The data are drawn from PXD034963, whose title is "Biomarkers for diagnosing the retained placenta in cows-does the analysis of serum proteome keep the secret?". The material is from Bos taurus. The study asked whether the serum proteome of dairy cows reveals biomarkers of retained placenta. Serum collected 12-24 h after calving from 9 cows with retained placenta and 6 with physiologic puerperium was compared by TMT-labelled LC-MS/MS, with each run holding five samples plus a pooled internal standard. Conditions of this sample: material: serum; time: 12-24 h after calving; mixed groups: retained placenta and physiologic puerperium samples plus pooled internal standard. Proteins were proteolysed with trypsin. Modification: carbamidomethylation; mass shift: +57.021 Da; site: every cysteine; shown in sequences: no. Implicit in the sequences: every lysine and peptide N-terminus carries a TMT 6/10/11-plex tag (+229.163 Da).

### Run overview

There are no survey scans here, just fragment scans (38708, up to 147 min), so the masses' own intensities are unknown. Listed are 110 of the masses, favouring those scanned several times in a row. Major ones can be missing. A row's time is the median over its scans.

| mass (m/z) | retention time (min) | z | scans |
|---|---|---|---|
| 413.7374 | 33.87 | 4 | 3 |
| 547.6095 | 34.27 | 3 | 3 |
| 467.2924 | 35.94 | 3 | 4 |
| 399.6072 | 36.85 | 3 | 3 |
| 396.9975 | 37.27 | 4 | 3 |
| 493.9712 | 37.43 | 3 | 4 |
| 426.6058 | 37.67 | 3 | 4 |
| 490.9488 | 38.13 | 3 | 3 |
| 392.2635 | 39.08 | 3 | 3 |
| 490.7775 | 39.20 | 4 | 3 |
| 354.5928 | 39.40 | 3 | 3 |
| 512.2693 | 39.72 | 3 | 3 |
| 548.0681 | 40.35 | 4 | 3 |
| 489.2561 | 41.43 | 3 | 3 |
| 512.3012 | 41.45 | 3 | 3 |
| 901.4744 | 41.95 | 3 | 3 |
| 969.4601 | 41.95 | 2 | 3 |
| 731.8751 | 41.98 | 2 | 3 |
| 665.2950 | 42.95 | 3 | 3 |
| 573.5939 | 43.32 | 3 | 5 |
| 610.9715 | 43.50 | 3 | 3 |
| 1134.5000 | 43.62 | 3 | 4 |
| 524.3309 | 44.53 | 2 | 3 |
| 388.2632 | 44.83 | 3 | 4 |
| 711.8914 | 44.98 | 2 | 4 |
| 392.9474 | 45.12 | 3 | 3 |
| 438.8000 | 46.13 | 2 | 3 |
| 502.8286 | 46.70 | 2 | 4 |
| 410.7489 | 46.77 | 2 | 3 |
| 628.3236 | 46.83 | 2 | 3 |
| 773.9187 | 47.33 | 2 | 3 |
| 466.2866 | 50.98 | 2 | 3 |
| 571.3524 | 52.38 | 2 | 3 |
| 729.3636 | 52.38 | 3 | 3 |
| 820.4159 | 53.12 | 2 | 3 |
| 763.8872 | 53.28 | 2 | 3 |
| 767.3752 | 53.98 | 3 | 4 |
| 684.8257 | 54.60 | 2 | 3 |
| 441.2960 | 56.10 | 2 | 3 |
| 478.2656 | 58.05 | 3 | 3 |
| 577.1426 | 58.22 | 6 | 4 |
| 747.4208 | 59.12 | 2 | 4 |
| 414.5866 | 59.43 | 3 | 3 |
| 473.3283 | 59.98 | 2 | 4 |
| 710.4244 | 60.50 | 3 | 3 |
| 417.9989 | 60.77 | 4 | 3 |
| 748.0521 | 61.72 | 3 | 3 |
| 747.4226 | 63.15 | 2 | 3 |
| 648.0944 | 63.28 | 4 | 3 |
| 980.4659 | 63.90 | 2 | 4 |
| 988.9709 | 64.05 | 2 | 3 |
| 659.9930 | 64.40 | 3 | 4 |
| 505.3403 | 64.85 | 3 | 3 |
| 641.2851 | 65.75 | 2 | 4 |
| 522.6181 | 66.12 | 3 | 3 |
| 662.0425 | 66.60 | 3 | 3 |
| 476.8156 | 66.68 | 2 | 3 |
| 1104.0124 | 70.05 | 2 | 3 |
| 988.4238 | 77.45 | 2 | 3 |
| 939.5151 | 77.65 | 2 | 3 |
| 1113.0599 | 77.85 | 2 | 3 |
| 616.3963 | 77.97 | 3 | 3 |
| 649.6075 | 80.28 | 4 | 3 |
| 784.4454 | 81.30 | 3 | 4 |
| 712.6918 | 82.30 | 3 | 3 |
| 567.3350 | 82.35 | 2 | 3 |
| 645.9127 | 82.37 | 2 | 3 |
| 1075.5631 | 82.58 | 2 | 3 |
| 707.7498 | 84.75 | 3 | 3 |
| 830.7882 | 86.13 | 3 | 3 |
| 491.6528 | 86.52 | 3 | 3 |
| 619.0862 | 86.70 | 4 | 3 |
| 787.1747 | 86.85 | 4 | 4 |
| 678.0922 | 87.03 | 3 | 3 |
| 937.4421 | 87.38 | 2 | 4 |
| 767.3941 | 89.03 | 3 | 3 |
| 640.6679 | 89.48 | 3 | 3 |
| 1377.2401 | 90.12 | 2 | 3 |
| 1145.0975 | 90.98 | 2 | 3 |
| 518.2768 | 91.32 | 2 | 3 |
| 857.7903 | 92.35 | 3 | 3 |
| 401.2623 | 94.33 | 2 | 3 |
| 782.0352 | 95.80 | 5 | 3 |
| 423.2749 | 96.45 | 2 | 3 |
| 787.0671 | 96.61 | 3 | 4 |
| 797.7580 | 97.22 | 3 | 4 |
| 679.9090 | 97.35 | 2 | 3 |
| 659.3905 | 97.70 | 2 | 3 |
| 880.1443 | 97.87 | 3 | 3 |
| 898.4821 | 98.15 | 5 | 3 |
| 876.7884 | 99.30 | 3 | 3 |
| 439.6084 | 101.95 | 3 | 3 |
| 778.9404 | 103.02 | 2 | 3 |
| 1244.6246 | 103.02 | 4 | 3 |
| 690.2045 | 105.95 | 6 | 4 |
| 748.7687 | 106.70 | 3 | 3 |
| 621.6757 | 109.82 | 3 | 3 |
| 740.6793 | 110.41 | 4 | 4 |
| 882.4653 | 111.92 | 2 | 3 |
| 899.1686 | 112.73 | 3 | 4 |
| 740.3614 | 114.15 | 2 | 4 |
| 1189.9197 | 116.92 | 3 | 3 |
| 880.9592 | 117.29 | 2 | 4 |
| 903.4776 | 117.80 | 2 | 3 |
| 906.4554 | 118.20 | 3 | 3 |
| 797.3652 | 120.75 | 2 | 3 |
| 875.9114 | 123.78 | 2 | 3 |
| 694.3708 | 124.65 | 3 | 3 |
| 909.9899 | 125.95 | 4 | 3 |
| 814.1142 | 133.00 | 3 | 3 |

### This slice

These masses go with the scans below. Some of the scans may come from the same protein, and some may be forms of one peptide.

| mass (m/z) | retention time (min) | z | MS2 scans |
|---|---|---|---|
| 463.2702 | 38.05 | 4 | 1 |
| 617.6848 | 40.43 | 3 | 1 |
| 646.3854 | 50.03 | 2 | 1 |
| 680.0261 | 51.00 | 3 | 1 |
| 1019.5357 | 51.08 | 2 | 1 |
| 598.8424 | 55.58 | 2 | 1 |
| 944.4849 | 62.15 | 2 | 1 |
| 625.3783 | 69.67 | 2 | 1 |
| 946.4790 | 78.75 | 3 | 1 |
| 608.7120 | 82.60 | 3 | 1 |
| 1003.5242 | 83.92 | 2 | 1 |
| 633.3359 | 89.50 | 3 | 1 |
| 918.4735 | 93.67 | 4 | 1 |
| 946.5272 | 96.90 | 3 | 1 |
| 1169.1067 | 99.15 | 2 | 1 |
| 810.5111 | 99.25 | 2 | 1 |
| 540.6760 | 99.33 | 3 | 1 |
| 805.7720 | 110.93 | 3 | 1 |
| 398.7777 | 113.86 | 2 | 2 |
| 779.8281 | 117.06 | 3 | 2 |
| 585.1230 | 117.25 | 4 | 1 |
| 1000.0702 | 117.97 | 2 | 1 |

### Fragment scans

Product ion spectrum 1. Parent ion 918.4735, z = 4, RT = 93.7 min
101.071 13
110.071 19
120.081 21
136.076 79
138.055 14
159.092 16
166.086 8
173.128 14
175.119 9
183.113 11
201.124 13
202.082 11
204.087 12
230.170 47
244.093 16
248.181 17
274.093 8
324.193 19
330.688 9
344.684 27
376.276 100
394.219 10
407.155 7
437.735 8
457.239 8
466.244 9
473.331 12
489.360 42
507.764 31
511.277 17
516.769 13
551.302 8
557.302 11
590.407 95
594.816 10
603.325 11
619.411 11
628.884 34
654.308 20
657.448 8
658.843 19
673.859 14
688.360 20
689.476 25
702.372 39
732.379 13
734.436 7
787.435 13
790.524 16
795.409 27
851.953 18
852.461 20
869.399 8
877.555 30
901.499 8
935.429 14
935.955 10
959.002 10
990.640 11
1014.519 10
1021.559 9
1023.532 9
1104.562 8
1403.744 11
Best candidate: FSSHVSGTVGQFYQDVLWGPLDTADDSKR (confidence 75%)
Identified fragments: y1 +R = 175.119; y3 +SK = 619.411; y4 +D = 734.436; y7 +TAD = 1021.559; y7 2+ = 511.277; y10 2+ +PLD = 673.859; y11 +G = 1403.744; y11 2+ = 702.372; y12 2+ +W = 795.409; y13 2+ +L = 851.953; y15 2+ +DV = 959.002; y17 2+ +YQ = 1104.562; b3 +FSS = 551.302; b4 +H = 688.360; b4 2+ = 344.684; b5 +V = 787.435; b5 2+ = 394.219; b6 2+ +S = 437.735; b7 2+ +G = 466.244; b8 2+ +T = 516.769; b10 2+ +VG = 594.816; b11 2+ +Q = 658.843; b12 2+ +F = 732.379; b7-H2O 2+ = 457.239; b8-H2O = 1014.519; b8-H2O 2+ = 507.764; b9-H2O 2+ = 557.302; int TV-CO = 173.128; int TV-H2O = 183.113; int TV = 201.124; int QD = 244.093; int YQD = 407.155; immonium Q = 101.071; immonium H = 110.071; immonium F = 120.081; immonium Y = 136.076; immonium W = 159.092; whole tag = 230.170; y13 2+ isotope = 852.461

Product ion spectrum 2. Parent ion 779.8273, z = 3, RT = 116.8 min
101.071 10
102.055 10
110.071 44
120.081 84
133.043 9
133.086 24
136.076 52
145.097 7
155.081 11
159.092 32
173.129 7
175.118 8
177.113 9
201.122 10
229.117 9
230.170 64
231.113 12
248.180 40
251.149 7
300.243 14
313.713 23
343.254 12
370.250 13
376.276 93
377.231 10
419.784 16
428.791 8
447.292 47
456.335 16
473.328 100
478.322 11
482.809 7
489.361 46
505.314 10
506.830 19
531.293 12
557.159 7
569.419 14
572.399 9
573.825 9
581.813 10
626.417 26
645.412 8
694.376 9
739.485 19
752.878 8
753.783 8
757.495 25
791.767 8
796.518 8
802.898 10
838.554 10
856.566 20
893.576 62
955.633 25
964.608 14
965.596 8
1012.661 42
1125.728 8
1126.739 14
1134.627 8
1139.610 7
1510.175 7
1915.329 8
Best candidate: LLLSTVVGLFTAPGLHLK (confidence 99%)
Identified fragments: y1 +K = 376.276; y2 +L = 489.361; y3 +H = 626.417; y3 2+ = 313.713; y4 2+ +L = 370.250; y5 +G = 796.518; y6 +P = 893.576; y6 2+ = 447.292; y7 +A = 964.608; y7 2+ = 482.809; b1 +L = 343.254; b2 +L = 456.335; b3 +L = 569.419; b5 +ST = 757.495; b6 +V = 856.566; b7 +V = 955.633; b8 +G = 1012.661; b9 +L = 1125.728; b5-H2O = 739.485; b6-H2O = 838.554; int PG = 155.081; int LS-CO = 173.129; int LS = 201.122; int LH = 251.149; immonium H = 110.071; immonium F = 120.081; whole tag = 230.170

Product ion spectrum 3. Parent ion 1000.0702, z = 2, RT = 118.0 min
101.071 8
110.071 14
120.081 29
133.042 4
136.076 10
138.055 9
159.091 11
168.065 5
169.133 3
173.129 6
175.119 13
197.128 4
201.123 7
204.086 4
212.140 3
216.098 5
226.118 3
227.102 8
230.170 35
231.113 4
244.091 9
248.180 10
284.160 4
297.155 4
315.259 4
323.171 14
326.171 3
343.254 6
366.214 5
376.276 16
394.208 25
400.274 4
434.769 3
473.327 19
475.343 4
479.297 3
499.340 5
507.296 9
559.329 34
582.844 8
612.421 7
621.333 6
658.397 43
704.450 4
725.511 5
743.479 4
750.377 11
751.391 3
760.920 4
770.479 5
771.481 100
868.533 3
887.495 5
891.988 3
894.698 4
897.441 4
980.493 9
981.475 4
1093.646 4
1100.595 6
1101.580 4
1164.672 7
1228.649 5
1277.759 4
Best candidate: ITDVIPPQAINEFTVL (confidence 99%)
Identified fragments: y11 = 1228.649; b1 +I = 343.254; b3 +TD = 559.329; b4 +V = 658.397; b5 +I = 771.481; b6 +P = 868.533; b8 +PQ = 1093.646; b9 +A = 1164.672; b10 +I = 1277.759; a1 = 315.259; int PQA = 297.155; int PPQ = 323.171; int PPQA = 394.208; int PPQAIN = 621.333; immonium Q = 101.071; immonium F = 120.081; whole tag = 230.170

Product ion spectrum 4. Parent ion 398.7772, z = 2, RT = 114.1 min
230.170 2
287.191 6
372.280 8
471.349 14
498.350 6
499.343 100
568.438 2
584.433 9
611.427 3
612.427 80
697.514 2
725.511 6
Best candidate: unknown

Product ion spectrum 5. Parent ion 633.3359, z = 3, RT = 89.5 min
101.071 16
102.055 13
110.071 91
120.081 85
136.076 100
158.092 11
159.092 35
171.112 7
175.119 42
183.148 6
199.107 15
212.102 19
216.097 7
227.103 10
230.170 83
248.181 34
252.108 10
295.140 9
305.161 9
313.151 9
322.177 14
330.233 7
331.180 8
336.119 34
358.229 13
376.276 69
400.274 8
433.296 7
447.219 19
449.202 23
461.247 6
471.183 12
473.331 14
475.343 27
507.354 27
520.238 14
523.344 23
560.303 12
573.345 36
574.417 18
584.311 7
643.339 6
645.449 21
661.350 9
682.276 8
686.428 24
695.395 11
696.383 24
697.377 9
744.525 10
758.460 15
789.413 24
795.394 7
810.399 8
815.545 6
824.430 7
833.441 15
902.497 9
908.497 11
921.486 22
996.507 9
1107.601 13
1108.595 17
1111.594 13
Best candidate: GCLTQLYHNIFFR (confidence 99%)
Identified fragments: y1 +R = 175.119; y5 = 696.383; y6 +H = 833.441; y7 +Y = 996.507; b2 +GC = 447.219; b3 +L = 560.303; b4 +T = 661.350; b5 +Q = 789.413; b6 +L = 902.497; y1-NH3 = 158.092; y2-NH3 = 305.161; b4-H2O = 643.339; immonium Q = 101.071; immonium H = 110.071; immonium F = 120.081; immonium Y = 136.076; whole tag = 230.170

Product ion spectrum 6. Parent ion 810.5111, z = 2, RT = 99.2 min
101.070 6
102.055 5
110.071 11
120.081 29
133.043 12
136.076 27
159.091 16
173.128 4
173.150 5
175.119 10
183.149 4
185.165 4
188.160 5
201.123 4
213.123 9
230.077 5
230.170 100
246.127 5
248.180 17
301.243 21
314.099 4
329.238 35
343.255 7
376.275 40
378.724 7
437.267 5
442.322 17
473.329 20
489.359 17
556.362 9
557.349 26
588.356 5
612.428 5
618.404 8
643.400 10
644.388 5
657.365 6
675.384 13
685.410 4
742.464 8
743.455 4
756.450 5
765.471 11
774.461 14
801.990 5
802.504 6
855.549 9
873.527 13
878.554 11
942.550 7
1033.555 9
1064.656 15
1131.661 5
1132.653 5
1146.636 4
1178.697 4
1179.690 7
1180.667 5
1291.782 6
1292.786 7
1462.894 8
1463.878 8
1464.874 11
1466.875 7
Best candidate: VLNSVLFELK (confidence 99%)
Identified fragments: y1 +K = 376.275; y2 +L = 489.359; y3 +E = 618.404; y4 +F = 765.471; y5 +L = 878.554; y7 +SV = 1064.656; y8 +N = 1178.697; y9 +L = 1291.782; b1 +V = 329.238; b2 +L = 442.322; b3 +N = 556.362; b4 +S = 643.400; b5 +V = 742.464; b6 +L = 855.549; b8 +FE = 1131.661; a1 = 301.243; prec-NH3 2+ = 801.990; immonium E = 102.055; immonium F = 120.081; whole tag = 230.170; y9 isotope = 1292.786

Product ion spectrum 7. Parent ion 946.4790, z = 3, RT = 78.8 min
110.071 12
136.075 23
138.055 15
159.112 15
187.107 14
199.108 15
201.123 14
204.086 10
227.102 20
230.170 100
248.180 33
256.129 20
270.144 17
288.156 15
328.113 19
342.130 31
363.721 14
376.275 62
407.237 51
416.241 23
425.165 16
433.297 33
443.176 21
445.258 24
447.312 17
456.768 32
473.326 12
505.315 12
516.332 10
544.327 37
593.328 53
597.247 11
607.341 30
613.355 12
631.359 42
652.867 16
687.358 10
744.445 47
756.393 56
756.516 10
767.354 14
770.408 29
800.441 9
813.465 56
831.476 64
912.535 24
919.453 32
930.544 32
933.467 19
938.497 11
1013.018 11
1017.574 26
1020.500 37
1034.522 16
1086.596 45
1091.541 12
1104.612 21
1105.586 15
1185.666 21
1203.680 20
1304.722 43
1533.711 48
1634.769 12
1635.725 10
Best candidate: SQVSLSVSSVTPEDTASYYCAK (confidence 75%)
Identified fragments: y1 +K = 376.275; y2 +A = 447.312; y3 +C = 607.341; y4 +Y = 770.408; y5 +Y = 933.467; y6 +S = 1020.500; y7 +A = 1091.541; y11 = 1533.711; y11 2+ = 767.354; y12 +T = 1634.769; b2 +SQ = 445.258; b3 +V = 544.327; b4 +S = 631.359; b5 +L = 744.445; b6 +S = 831.476; b7 +V = 930.544; b8 +S = 1017.574; b9 +S = 1104.612; b10 +V = 1203.680; b11 +T = 1304.722; b4-H2O = 613.355; b6-H2O = 813.465; b7-H2O = 912.535; b9-H2O = 1086.596; b10-H2O = 1185.666; a3 = 516.332; int VS-CO = 159.112; int VS = 187.107; int TP = 199.108; int SL = 201.123; int PE = 227.102; int SLS-H2O = 270.144; int SLS = 288.156; int PED = 342.130; int TPED = 443.176; immonium Y = 136.075; whole tag = 230.170

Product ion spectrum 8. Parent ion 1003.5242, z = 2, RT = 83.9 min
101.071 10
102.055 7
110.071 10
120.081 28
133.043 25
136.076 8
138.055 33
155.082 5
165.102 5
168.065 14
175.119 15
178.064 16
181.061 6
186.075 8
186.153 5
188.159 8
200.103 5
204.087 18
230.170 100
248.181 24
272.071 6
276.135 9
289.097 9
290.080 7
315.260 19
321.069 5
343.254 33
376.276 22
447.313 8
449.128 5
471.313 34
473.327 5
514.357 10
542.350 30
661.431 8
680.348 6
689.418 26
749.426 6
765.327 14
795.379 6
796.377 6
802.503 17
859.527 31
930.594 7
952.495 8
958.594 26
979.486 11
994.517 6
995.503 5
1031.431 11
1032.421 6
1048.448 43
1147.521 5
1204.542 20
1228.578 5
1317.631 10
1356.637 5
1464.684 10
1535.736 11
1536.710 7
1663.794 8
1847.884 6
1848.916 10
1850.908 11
Best candidate: LQAFLGVPGEGQGCTSR (confidence 99%)
Identified fragments: y1 +R = 175.119; y7 = 765.327; y10 +PGE = 1048.448; y11 +V = 1147.521; y12 +G = 1204.542; y13 +L = 1317.631; y14 +F = 1464.684; y15 +A = 1535.736; y16 +Q = 1663.794; b1 +L = 343.254; b2 +Q = 471.313; b3 +A = 542.350; b4 +F = 689.418; b5 +L = 802.503; b6 +G = 859.527; b7 +V = 958.594; y10-NH3 = 1031.431; a1 = 315.260; a3 = 514.357; a7 = 930.594; prec-H2O 2+ = 994.517; int PG = 155.082; int QA = 200.103; immonium Q = 101.071; immonium E = 102.055; immonium F = 120.081; immonium C(cam) = 133.043; whole tag = 230.170

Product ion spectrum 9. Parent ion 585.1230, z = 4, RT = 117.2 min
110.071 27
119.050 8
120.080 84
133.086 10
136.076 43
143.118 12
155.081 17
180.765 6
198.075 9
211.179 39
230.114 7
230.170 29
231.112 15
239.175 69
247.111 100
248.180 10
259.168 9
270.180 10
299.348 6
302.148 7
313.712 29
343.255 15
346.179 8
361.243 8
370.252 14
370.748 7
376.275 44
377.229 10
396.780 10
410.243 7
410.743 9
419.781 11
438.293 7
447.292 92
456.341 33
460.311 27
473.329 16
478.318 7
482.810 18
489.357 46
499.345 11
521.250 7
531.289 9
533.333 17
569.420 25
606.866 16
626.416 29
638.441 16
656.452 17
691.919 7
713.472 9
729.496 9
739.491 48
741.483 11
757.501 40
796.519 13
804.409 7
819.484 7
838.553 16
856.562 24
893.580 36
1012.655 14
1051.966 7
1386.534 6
The same neutral mass as scan 2, in a different charge state and at about the same time. Shared peaks include that scan's y2, y3, y3 2+, y4 2+, y5, y6, y6 2+ and y7 2+.
Best candidate: LLLSTVVGLFTAPGLHLK (confidence 99%)
Identified fragments: y1 +K = 376.275; y2 +L = 489.357; y3 +H = 626.416; y3 2+ = 313.712; y4 2+ +L = 370.252; y5 +G = 796.519; y6 +P = 893.580; y6 2+ = 447.292; y7 2+ +A = 482.810; y8 2+ +T = 533.333; y9 2+ +F = 606.866; y11 2+ +GL = 691.919; b1 +L = 343.255; b2 +L = 456.341; b3 +L = 569.420; b4 +S = 656.452; b5 +T = 757.501; b6 +V = 856.562; b8 +VG = 1012.655; b4-H2O = 638.441; b6-H2O = 838.553; int PG = 155.081; int VGL = 270.180; immonium H = 110.071; immonium F = 120.080; whole tag = 230.170

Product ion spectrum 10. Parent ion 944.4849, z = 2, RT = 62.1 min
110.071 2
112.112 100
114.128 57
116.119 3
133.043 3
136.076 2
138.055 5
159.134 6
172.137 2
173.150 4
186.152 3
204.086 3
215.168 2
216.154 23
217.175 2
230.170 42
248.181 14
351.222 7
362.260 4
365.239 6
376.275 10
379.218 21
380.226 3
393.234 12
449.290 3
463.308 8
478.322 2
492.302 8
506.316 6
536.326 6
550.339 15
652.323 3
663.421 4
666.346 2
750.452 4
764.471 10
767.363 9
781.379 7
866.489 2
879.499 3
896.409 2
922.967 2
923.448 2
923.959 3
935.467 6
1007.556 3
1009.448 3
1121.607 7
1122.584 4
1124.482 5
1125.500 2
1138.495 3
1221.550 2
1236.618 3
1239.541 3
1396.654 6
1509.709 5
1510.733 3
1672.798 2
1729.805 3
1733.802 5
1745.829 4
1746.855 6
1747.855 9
Best candidate: YICDNQDTVSSK (confidence 75%)
Identified fragments: y1 +K = 376.275; y2 +S = 463.308; y3 +S = 550.339; y5 +TV = 750.452; b1 +Y = 393.234; b2 +I = 506.316; b3 +C = 666.346; b4 +D = 781.379; b7 +NQD = 1138.495; b8 +T = 1239.541; b8-H2O = 1221.550; a1 = 365.239; a2 = 478.322; prec-H2O 2+ = 935.467; immonium C(cam) = 133.043; immonium Y = 136.076; whole tag = 230.170

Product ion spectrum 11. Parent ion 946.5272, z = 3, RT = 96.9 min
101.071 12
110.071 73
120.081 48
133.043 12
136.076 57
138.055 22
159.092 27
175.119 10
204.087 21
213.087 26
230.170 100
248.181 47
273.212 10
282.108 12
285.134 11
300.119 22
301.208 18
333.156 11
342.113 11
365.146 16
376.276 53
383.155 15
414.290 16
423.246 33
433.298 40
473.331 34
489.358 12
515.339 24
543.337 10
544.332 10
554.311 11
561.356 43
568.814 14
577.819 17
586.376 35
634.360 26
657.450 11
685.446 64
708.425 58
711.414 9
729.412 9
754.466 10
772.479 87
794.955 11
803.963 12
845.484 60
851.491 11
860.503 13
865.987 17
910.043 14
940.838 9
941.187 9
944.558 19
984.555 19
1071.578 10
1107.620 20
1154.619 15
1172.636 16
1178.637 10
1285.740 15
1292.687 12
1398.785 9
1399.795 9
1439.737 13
Best candidate: ALTAVSPDSTLLFNAYVHFQGK (confidence 99%)
Identified fragments: y1 +K = 376.276; y2 +G = 433.298; y3 +Q = 561.356; y4 +F = 708.425; y5 +H = 845.484; y5 2+ = 423.246; y6 +V = 944.558; y7 +Y = 1107.620; y7 2+ = 554.311; y9 +NA = 1292.687; b1 +A = 301.208; b2 +L = 414.290; b3 +T = 515.339; b4 +A = 586.376; b5 +V = 685.446; b6 +S = 772.479; b8 +PD = 984.555; b10 +ST = 1172.636; y3-NH3 = 544.332; b6-H2O = 754.466; b10-H2O = 1154.619; a1 = 273.212; a5 = 657.450; int PD = 213.087; int SPD-H2O = 282.108; int HF = 285.134; int SPD = 300.119; int FNA = 333.156; immonium Q = 101.071; immonium H = 110.071; immonium F = 120.081; immonium Y = 136.076; whole tag = 230.170

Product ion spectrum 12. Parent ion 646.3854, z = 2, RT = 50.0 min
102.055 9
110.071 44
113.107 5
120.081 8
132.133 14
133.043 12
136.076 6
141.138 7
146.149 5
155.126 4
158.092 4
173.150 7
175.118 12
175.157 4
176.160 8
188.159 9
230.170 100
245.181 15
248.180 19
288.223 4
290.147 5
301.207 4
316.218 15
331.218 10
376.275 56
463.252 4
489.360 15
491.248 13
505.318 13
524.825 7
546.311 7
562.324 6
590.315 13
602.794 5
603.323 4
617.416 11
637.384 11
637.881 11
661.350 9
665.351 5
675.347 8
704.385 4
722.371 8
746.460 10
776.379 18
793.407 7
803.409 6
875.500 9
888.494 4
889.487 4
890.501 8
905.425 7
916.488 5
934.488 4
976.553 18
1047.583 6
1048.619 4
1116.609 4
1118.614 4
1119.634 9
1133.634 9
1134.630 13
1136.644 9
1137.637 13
Best candidate: TSQEGALK (confidence 60%)
Identified fragments: y1 +K = 376.275; y2 +L = 489.360; y4 +GA = 617.416; y5 +E = 746.460; b1 +T = 331.218; b3 +SQ = 546.311; b4 +E = 675.347; b6 +GA = 803.409; b7 +L = 916.488; a7 = 888.494; prec-H2O 2+ = 637.384; immonium E = 102.055; whole tag = 230.170; prec-H2O 2+ isotope = 637.881

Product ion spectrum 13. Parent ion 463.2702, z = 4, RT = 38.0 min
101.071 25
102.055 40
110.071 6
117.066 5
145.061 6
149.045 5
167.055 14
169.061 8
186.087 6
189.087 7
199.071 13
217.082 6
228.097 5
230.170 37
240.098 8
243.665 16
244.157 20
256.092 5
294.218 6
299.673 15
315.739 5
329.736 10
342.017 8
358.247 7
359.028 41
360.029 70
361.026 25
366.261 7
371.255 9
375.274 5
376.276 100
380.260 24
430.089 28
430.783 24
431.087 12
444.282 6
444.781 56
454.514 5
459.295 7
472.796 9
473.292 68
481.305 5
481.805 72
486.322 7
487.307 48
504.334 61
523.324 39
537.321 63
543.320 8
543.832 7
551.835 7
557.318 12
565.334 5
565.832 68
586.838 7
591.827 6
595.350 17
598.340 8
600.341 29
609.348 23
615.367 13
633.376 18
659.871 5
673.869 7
Best candidate: KATEGQGSEQK (confidence 99%)
Identified fragments: y1 +K = 376.276; y2 +Q = 504.334; y3 +E = 633.376; b1 2+ +K = 294.218; b2 2+ +A = 329.736; b3 2+ +T = 380.260; b4 2+ +E = 444.781; b5 2+ +G = 473.292; b6 2+ +Q = 537.321; b7 2+ +G = 565.832; b8 2+ +S = 609.348; b9 2+ +E = 673.869; y2-H2O = 486.322; y2-NH3 = 487.307; y2-NH3 2+ = 244.157; y3-H2O = 615.367; b3-H2O 2+ = 371.255; b7-NH3 2+ = 557.318; b8-H2O 2+ = 600.341; int GS-CO = 117.066; int GS = 145.061; int GQ = 186.087; int SE-CO = 189.087; int SE-H2O = 199.071; int SE = 217.082; immonium Q = 101.071; immonium E = 102.055; whole tag = 230.170

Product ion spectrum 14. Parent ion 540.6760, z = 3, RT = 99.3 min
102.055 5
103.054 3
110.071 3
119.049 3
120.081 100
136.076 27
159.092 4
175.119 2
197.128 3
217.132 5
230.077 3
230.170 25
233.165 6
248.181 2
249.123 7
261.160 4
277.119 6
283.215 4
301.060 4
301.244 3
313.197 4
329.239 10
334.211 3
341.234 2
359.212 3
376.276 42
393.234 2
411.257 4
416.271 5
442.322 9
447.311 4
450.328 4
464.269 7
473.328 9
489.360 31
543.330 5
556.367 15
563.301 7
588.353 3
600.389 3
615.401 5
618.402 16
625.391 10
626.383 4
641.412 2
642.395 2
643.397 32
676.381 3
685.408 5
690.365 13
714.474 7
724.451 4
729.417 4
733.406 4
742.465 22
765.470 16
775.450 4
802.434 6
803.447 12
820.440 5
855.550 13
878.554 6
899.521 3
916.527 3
The same neutral mass as scan 6, in a different charge state and at about the same time. Shared peaks include that scan's b4, b5, b6, y1, y2, y3, y4 and y5.
Best candidate: VLNSVLFELK (confidence 99%)
Identified fragments: y1 +K = 376.276; y2 +L = 489.360; y3 +E = 618.402; y4 +F = 765.470; y5 +L = 878.554; b1 +V = 329.239; b2 +L = 442.322; b3 +N = 556.367; b4 +S = 643.397; b5 +V = 742.465; b6 +L = 855.550; y3-H2O = 600.389; b4-H2O = 625.391; b5-H2O = 724.451; a1 = 301.244; a4 = 615.401; a5 = 714.474; int LF-CO = 233.165; int FE-CO = 249.123; int LF = 261.160; int FE = 277.119; immonium E = 102.055; immonium F = 120.081; whole tag = 230.170

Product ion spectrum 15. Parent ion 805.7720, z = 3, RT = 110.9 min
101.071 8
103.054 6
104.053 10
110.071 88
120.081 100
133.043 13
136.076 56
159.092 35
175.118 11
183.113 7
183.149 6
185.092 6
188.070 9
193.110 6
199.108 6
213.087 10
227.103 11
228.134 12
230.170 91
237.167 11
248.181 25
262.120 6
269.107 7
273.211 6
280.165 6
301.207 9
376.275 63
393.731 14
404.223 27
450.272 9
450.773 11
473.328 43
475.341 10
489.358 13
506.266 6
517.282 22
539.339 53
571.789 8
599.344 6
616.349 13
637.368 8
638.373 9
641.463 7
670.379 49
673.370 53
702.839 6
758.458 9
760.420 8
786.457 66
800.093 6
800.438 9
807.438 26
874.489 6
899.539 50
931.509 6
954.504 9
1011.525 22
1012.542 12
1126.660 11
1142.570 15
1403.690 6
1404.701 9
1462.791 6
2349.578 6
Best candidate: ASEVGLLLNFMGFHMYK (confidence 99%)
Identified fragments: y1 +K = 376.275; y2 +Y = 539.339; y3 +M = 670.379; y4 +H = 807.438; y4 2+ = 404.223; y5 +F = 954.504; y6 +G = 1011.525; y6 2+ = 506.266; y7 +M = 1142.570; y7 2+ = 571.789; y9 +NF = 1403.690; b1 +A = 301.207; b3 +SE = 517.282; b4 +V = 616.349; b5 +G = 673.370; b6 +L = 786.457; b7 +L = 899.539; b9 +LN = 1126.660; a1 = 273.211; a6 = 758.458; prec-NH3 3+ = 800.093; int LN = 228.134; int NF = 262.120; int HM = 269.107; immonium M = 104.053; immonium H = 110.071; immonium F = 120.081; immonium Y = 136.076; whole tag = 230.170; y9 isotope = 1404.701

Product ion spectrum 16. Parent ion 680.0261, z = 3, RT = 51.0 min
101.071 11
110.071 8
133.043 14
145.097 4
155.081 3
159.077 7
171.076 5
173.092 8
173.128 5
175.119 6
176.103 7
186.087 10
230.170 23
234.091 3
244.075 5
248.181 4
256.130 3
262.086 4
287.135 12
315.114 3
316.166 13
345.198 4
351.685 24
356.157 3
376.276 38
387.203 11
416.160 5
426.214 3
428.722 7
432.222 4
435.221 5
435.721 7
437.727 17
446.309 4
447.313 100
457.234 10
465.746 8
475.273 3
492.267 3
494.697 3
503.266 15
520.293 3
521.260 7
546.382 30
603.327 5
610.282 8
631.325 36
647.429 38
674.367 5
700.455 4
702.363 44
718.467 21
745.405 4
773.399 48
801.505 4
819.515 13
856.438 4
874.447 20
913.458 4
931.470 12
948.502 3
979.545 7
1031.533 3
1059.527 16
Best candidate: DSAQAATGQCTATVAK (confidence 99%)
Identified fragments: y1 +K = 376.276; y2 +A = 447.313; y3 +V = 546.382; y4 +T = 647.429; y5 +A = 718.467; y6 +T = 819.515; y7 +C = 979.545; b1 +D = 345.198; b3 +SA = 503.266; b4 +Q = 631.325; b5 +A = 702.363; b6 +A = 773.399; b7 +T = 874.447; b8 +G = 931.470; b9 +Q = 1059.527; y5-H2O = 700.455; y6-H2O = 801.505; b7-H2O = 856.438; b8-H2O = 913.458; a3 = 475.273; a4 = 603.327; a5 = 674.367; a6 = 745.405; a9 = 1031.533; int AT-CO = 145.097; int AT-H2O = 155.081; int SA = 159.077; int AT = 173.092; int GQ = 186.087; int CT-CO = 234.091; int CT-H2O = 244.075; int CT = 262.086; int SAQ = 287.135; immonium Q = 101.071; immonium C(cam) = 133.043; whole tag = 230.170

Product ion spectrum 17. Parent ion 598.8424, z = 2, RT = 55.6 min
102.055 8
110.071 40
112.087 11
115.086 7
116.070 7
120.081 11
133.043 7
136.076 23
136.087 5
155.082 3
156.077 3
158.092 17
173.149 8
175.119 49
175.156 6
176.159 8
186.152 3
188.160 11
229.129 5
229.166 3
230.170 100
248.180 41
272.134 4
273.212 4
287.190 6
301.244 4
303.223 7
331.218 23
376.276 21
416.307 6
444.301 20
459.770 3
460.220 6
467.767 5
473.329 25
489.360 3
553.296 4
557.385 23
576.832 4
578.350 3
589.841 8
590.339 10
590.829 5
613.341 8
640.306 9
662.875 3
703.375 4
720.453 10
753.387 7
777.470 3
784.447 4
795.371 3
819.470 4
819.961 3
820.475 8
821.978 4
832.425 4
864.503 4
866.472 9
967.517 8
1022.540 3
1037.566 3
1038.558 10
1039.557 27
Best candidate: TIIYGSTGR (confidence 85%) / CSYLLRR (confidence 10%)
The fragments do not clearly separate these candidates.
Identified fragments for the leading candidate: y1 +R = 175.119; y6 = 640.306; y7 +I = 753.387; y8 +I = 866.472; b1 +T = 331.218; b2 +I = 444.301; b3 +I = 557.385; b4 +Y = 720.453; b5 +G = 777.470; b6 +S = 864.503; y1-NH3 = 158.092; y5-NH3 = 460.220; a1 = 303.223; a2 = 416.307; prec-H2O 2+ = 589.841; immonium R-NH3 = 112.087; immonium Y = 136.076; whole tag = 230.170; prec-H2O 2+ isotope = 590.339

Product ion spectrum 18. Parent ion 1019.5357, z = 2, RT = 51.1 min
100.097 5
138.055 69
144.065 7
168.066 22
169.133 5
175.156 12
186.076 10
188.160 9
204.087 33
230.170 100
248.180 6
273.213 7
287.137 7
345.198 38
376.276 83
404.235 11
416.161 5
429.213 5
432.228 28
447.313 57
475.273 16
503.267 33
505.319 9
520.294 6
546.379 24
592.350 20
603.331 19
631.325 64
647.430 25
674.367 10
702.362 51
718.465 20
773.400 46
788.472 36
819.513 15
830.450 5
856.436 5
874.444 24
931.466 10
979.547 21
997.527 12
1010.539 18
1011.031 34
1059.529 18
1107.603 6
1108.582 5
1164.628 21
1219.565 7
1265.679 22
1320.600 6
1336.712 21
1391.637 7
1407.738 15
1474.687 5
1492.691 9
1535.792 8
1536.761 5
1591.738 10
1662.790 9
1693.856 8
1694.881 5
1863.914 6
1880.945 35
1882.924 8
Same neutral mass as scan 16, in a different charge state and at about the same time. The peaks in common include that scan's b9, y1, y2, y3, y4, y5, y6 and y7.
Best candidate: DSAQAATGQCTATVAK (confidence 99%)
Identified fragments: y1 +K = 376.276; y2 +A = 447.313; y3 +V = 546.379; y4 +T = 647.430; y5 +A = 718.465; y6 +T = 819.513; y7 +C = 979.547; y8 +Q = 1107.603; y9 +G = 1164.628; y10 +T = 1265.679; y11 +A = 1336.712; y12 +A = 1407.738; y13 +Q = 1535.792; y15 +SA = 1693.856; b1 +D = 345.198; b2 +S = 432.228; b3 +A = 503.267; b4 +Q = 631.325; b5 +A = 702.362; b6 +A = 773.400; b7 +T = 874.444; b8 +G = 931.466; b9 +Q = 1059.529; b10 +C = 1219.565; b11 +T = 1320.600; b12 +A = 1391.637; b13 +T = 1492.691; b14 +V = 1591.738; b15 +A = 1662.790; b7-H2O = 856.436; b13-H2O = 1474.687; a2 = 404.235; a3 = 475.273; a4 = 603.331; a5 = 674.367; prec-H2O 2+ = 1010.539; prec-NH3 2+ = 1011.031; int SAQ = 287.137; whole tag = 230.170

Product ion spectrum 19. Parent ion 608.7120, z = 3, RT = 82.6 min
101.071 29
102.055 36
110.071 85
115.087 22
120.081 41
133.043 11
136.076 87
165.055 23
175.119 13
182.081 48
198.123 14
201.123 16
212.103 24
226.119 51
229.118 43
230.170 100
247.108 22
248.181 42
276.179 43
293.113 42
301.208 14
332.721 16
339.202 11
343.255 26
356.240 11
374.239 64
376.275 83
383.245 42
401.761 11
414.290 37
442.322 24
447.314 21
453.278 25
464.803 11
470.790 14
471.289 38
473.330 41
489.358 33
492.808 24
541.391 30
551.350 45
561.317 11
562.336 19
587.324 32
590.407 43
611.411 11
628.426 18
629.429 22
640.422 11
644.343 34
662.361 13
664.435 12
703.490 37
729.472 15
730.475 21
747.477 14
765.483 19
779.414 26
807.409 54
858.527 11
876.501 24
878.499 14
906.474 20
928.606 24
Best candidate: AIHLTMPQLTLK (confidence 99%)
Identified fragments: y1 +K = 376.275; y2 +L = 489.358; y3 +T = 590.407; y4 +L = 703.490; y6 +PQ = 928.606; y6 2+ = 464.803; b1 +A = 301.208; b2 +I = 414.290; b3 +H = 551.350; b3 2+ = 276.179; b4 +L = 664.435; b4 2+ = 332.721; b5 +T = 765.483; b5 2+ = 383.245; b8 2+ +MPQ = 561.317; b5-H2O = 747.477; b5-H2O 2+ = 374.239; int PQL = 339.202; immonium Q = 101.071; immonium H = 110.071; whole tag = 230.170

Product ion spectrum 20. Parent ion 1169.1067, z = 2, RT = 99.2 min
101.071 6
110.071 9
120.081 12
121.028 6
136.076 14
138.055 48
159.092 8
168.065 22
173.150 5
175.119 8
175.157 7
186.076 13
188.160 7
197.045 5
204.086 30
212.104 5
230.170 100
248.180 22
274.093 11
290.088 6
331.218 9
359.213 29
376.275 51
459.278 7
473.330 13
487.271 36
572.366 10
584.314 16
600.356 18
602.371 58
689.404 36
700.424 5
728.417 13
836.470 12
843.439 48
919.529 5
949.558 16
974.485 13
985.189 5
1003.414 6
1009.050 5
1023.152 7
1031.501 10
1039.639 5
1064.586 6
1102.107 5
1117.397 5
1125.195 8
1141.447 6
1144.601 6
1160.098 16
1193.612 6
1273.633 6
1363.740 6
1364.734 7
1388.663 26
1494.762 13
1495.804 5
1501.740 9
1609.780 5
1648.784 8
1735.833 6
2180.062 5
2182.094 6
Best candidate: EQLQDMGLEDLFSPEK (confidence 99%)
Identified fragments: y1 +K = 376.275; y3 +PE = 602.371; y4 +S = 689.404; y5 +F = 836.470; y6 +L = 949.558; y7 +D = 1064.586; y8 +E = 1193.612; y10 +GL = 1363.740; y11 +M = 1494.762; y12 +D = 1609.780; b1 +E = 359.213; b2 +Q = 487.271; b3 +L = 600.356; b4 +Q = 728.417; b5 +D = 843.439; b6 +M = 974.485; b7 +G = 1031.501; b8 +L = 1144.601; b9 +E = 1273.633; b10 +D = 1388.663; b11 +L = 1501.740; b12 +F = 1648.784; b13 +S = 1735.833; a1 = 331.218; a2 = 459.278; a3 = 572.366; a4 = 700.424; prec-H2O 2+ = 1160.098; immonium Q = 101.071; immonium F = 120.081; whole tag = 230.170; y10 isotope = 1364.734

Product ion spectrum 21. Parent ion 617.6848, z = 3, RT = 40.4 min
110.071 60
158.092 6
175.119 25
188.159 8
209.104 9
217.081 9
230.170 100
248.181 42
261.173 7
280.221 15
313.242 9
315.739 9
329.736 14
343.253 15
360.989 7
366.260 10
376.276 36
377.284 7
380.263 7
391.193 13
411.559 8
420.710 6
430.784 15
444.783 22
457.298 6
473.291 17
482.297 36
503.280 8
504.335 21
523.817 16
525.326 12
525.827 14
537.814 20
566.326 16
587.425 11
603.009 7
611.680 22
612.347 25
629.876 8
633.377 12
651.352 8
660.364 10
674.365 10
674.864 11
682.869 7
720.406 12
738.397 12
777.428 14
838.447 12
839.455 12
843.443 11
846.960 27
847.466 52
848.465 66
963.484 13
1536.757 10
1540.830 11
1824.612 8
Against scan 13, this peptide measures about 0.98 Da heavier. Shared peaks include that scan's b2 2+, b3 2+, b4 2+, b5 2+, y1, y2 and y3. Shifted by that mass, divided by the ion's charge: scan 13's b6 2+ to 537.814, b7 2+ to 566.326, b9 2+ to 674.365.
Best candidate: KATEGQ(+0.98)GSEQK (confidence 99%)
Identified fragments: y1 +K = 376.276; y2 +Q = 504.335; y3 +E = 633.377; y4 +S = 720.406; y5 +G = 777.428; y7 +GQ(+0.98) = 963.484; b1 +K = 587.425; b2 2+ +A = 329.736; b3 2+ +T = 380.263; b4 2+ +E = 444.783; b5 2+ +G = 473.291; b6 2+ +Q(+0.98) = 537.814; b7 2+ +G = 566.326; b9 2+ +SE = 674.365; b10 2+ +Q = 738.397; prec-H2O 3+ = 611.680; whole tag = 230.170; b9 2+ isotope = 674.864

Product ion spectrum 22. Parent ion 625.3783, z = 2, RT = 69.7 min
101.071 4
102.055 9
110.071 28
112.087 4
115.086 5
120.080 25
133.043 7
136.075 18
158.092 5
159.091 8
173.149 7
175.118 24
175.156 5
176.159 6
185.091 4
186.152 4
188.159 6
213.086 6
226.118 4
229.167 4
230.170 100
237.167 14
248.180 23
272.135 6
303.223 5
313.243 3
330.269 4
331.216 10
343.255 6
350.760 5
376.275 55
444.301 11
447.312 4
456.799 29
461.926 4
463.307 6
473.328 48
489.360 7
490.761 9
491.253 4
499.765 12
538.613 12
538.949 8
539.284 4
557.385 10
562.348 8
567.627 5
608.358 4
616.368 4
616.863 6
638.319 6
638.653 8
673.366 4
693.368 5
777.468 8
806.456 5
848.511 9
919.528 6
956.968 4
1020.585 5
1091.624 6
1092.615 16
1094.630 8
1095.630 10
Best candidate: TLIYGALNR (confidence 75%)
Identified fragments: y1 +R = 175.118; y6 = 693.368; y7 +I = 806.456; y8 +L = 919.528; b1 +T = 331.216; b2 +L = 444.301; b3 +I = 557.385; b5 +YG = 777.468; b6 +A = 848.511; y1-NH3 = 158.092; y2-NH3 = 272.135; a1 = 303.223; prec-H2O 2+ = 616.368; prec-NH3 2+ = 616.863; immonium R-NH3 = 112.087; immonium Y = 136.075; whole tag = 230.170

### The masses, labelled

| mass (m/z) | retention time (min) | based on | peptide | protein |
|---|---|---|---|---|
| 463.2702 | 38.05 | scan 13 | KATEGQGSEQK | SERPINC1 |
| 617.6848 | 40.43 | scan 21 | KATEGQ(+0.98)GSEQK | SERPINC1 |
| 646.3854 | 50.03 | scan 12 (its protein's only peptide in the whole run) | TSQEGALK (uncertain) | MSANTD3, if the peptide is right (rests on one peptide) |
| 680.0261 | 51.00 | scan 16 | DSAQAATGQCTATVAK | KNG2 |
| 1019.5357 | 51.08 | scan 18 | DSAQAATGQCTATVAK | KNG2 |
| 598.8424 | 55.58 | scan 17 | TIIYGSTGR | - |
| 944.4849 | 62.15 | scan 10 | YICDNQDTVSSK (uncertain) | - |
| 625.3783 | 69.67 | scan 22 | TLIYGALNR (uncertain) | - |
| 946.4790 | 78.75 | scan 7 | SQVSLSVSSVTPEDTASYYCAK (uncertain) | - |
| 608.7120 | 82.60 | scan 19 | AIHLTMPQLTLK | AGT |
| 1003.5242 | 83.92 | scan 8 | LQAFLGVPGEGQGCTSR | AGT |
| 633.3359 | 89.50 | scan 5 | GCLTQLYHNIFFR | KLKB1 |
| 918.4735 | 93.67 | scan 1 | FSSHVSGTVGQFYQDVLWGPLDTADDSKR (uncertain) | - |
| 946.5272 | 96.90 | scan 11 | ALTAVSPDSTLLFNAYVHFQGK | AGT |
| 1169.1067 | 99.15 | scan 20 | EQLQDMGLEDLFSPEK | SERPINC1 |
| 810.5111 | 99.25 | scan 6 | VLNSVLFELK | AGT |
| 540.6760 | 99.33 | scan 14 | VLNSVLFELK | AGT |
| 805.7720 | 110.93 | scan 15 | ASEVGLLLNFMGFHMYK | AGT |
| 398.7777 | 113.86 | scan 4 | unknown | - |
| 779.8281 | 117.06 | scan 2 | LLLSTVVGLFTAPGLHLK | AGT |
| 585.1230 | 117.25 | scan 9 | LLLSTVVGLFTAPGLHLK | AGT |
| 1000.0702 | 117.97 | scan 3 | ITDVIPPQAINEFTVL | SERPINC1 |

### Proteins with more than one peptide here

- Scans 2, 6, 8, 9, 11, 14, 15 and 19: 6 peptides of Angiotensinogen (AGT, P01017). These scans cover residues 94-110, 148-164, 193-210, 257-278, 367-378 and 415-424 of its 476 residues.
- Scans 3, 13, 20 and 21: 3 peptides of Antithrombin-III (SERPINC1, P41361). These scans cover residues 62-72, 231-246 and 366-381 of its 465 residues.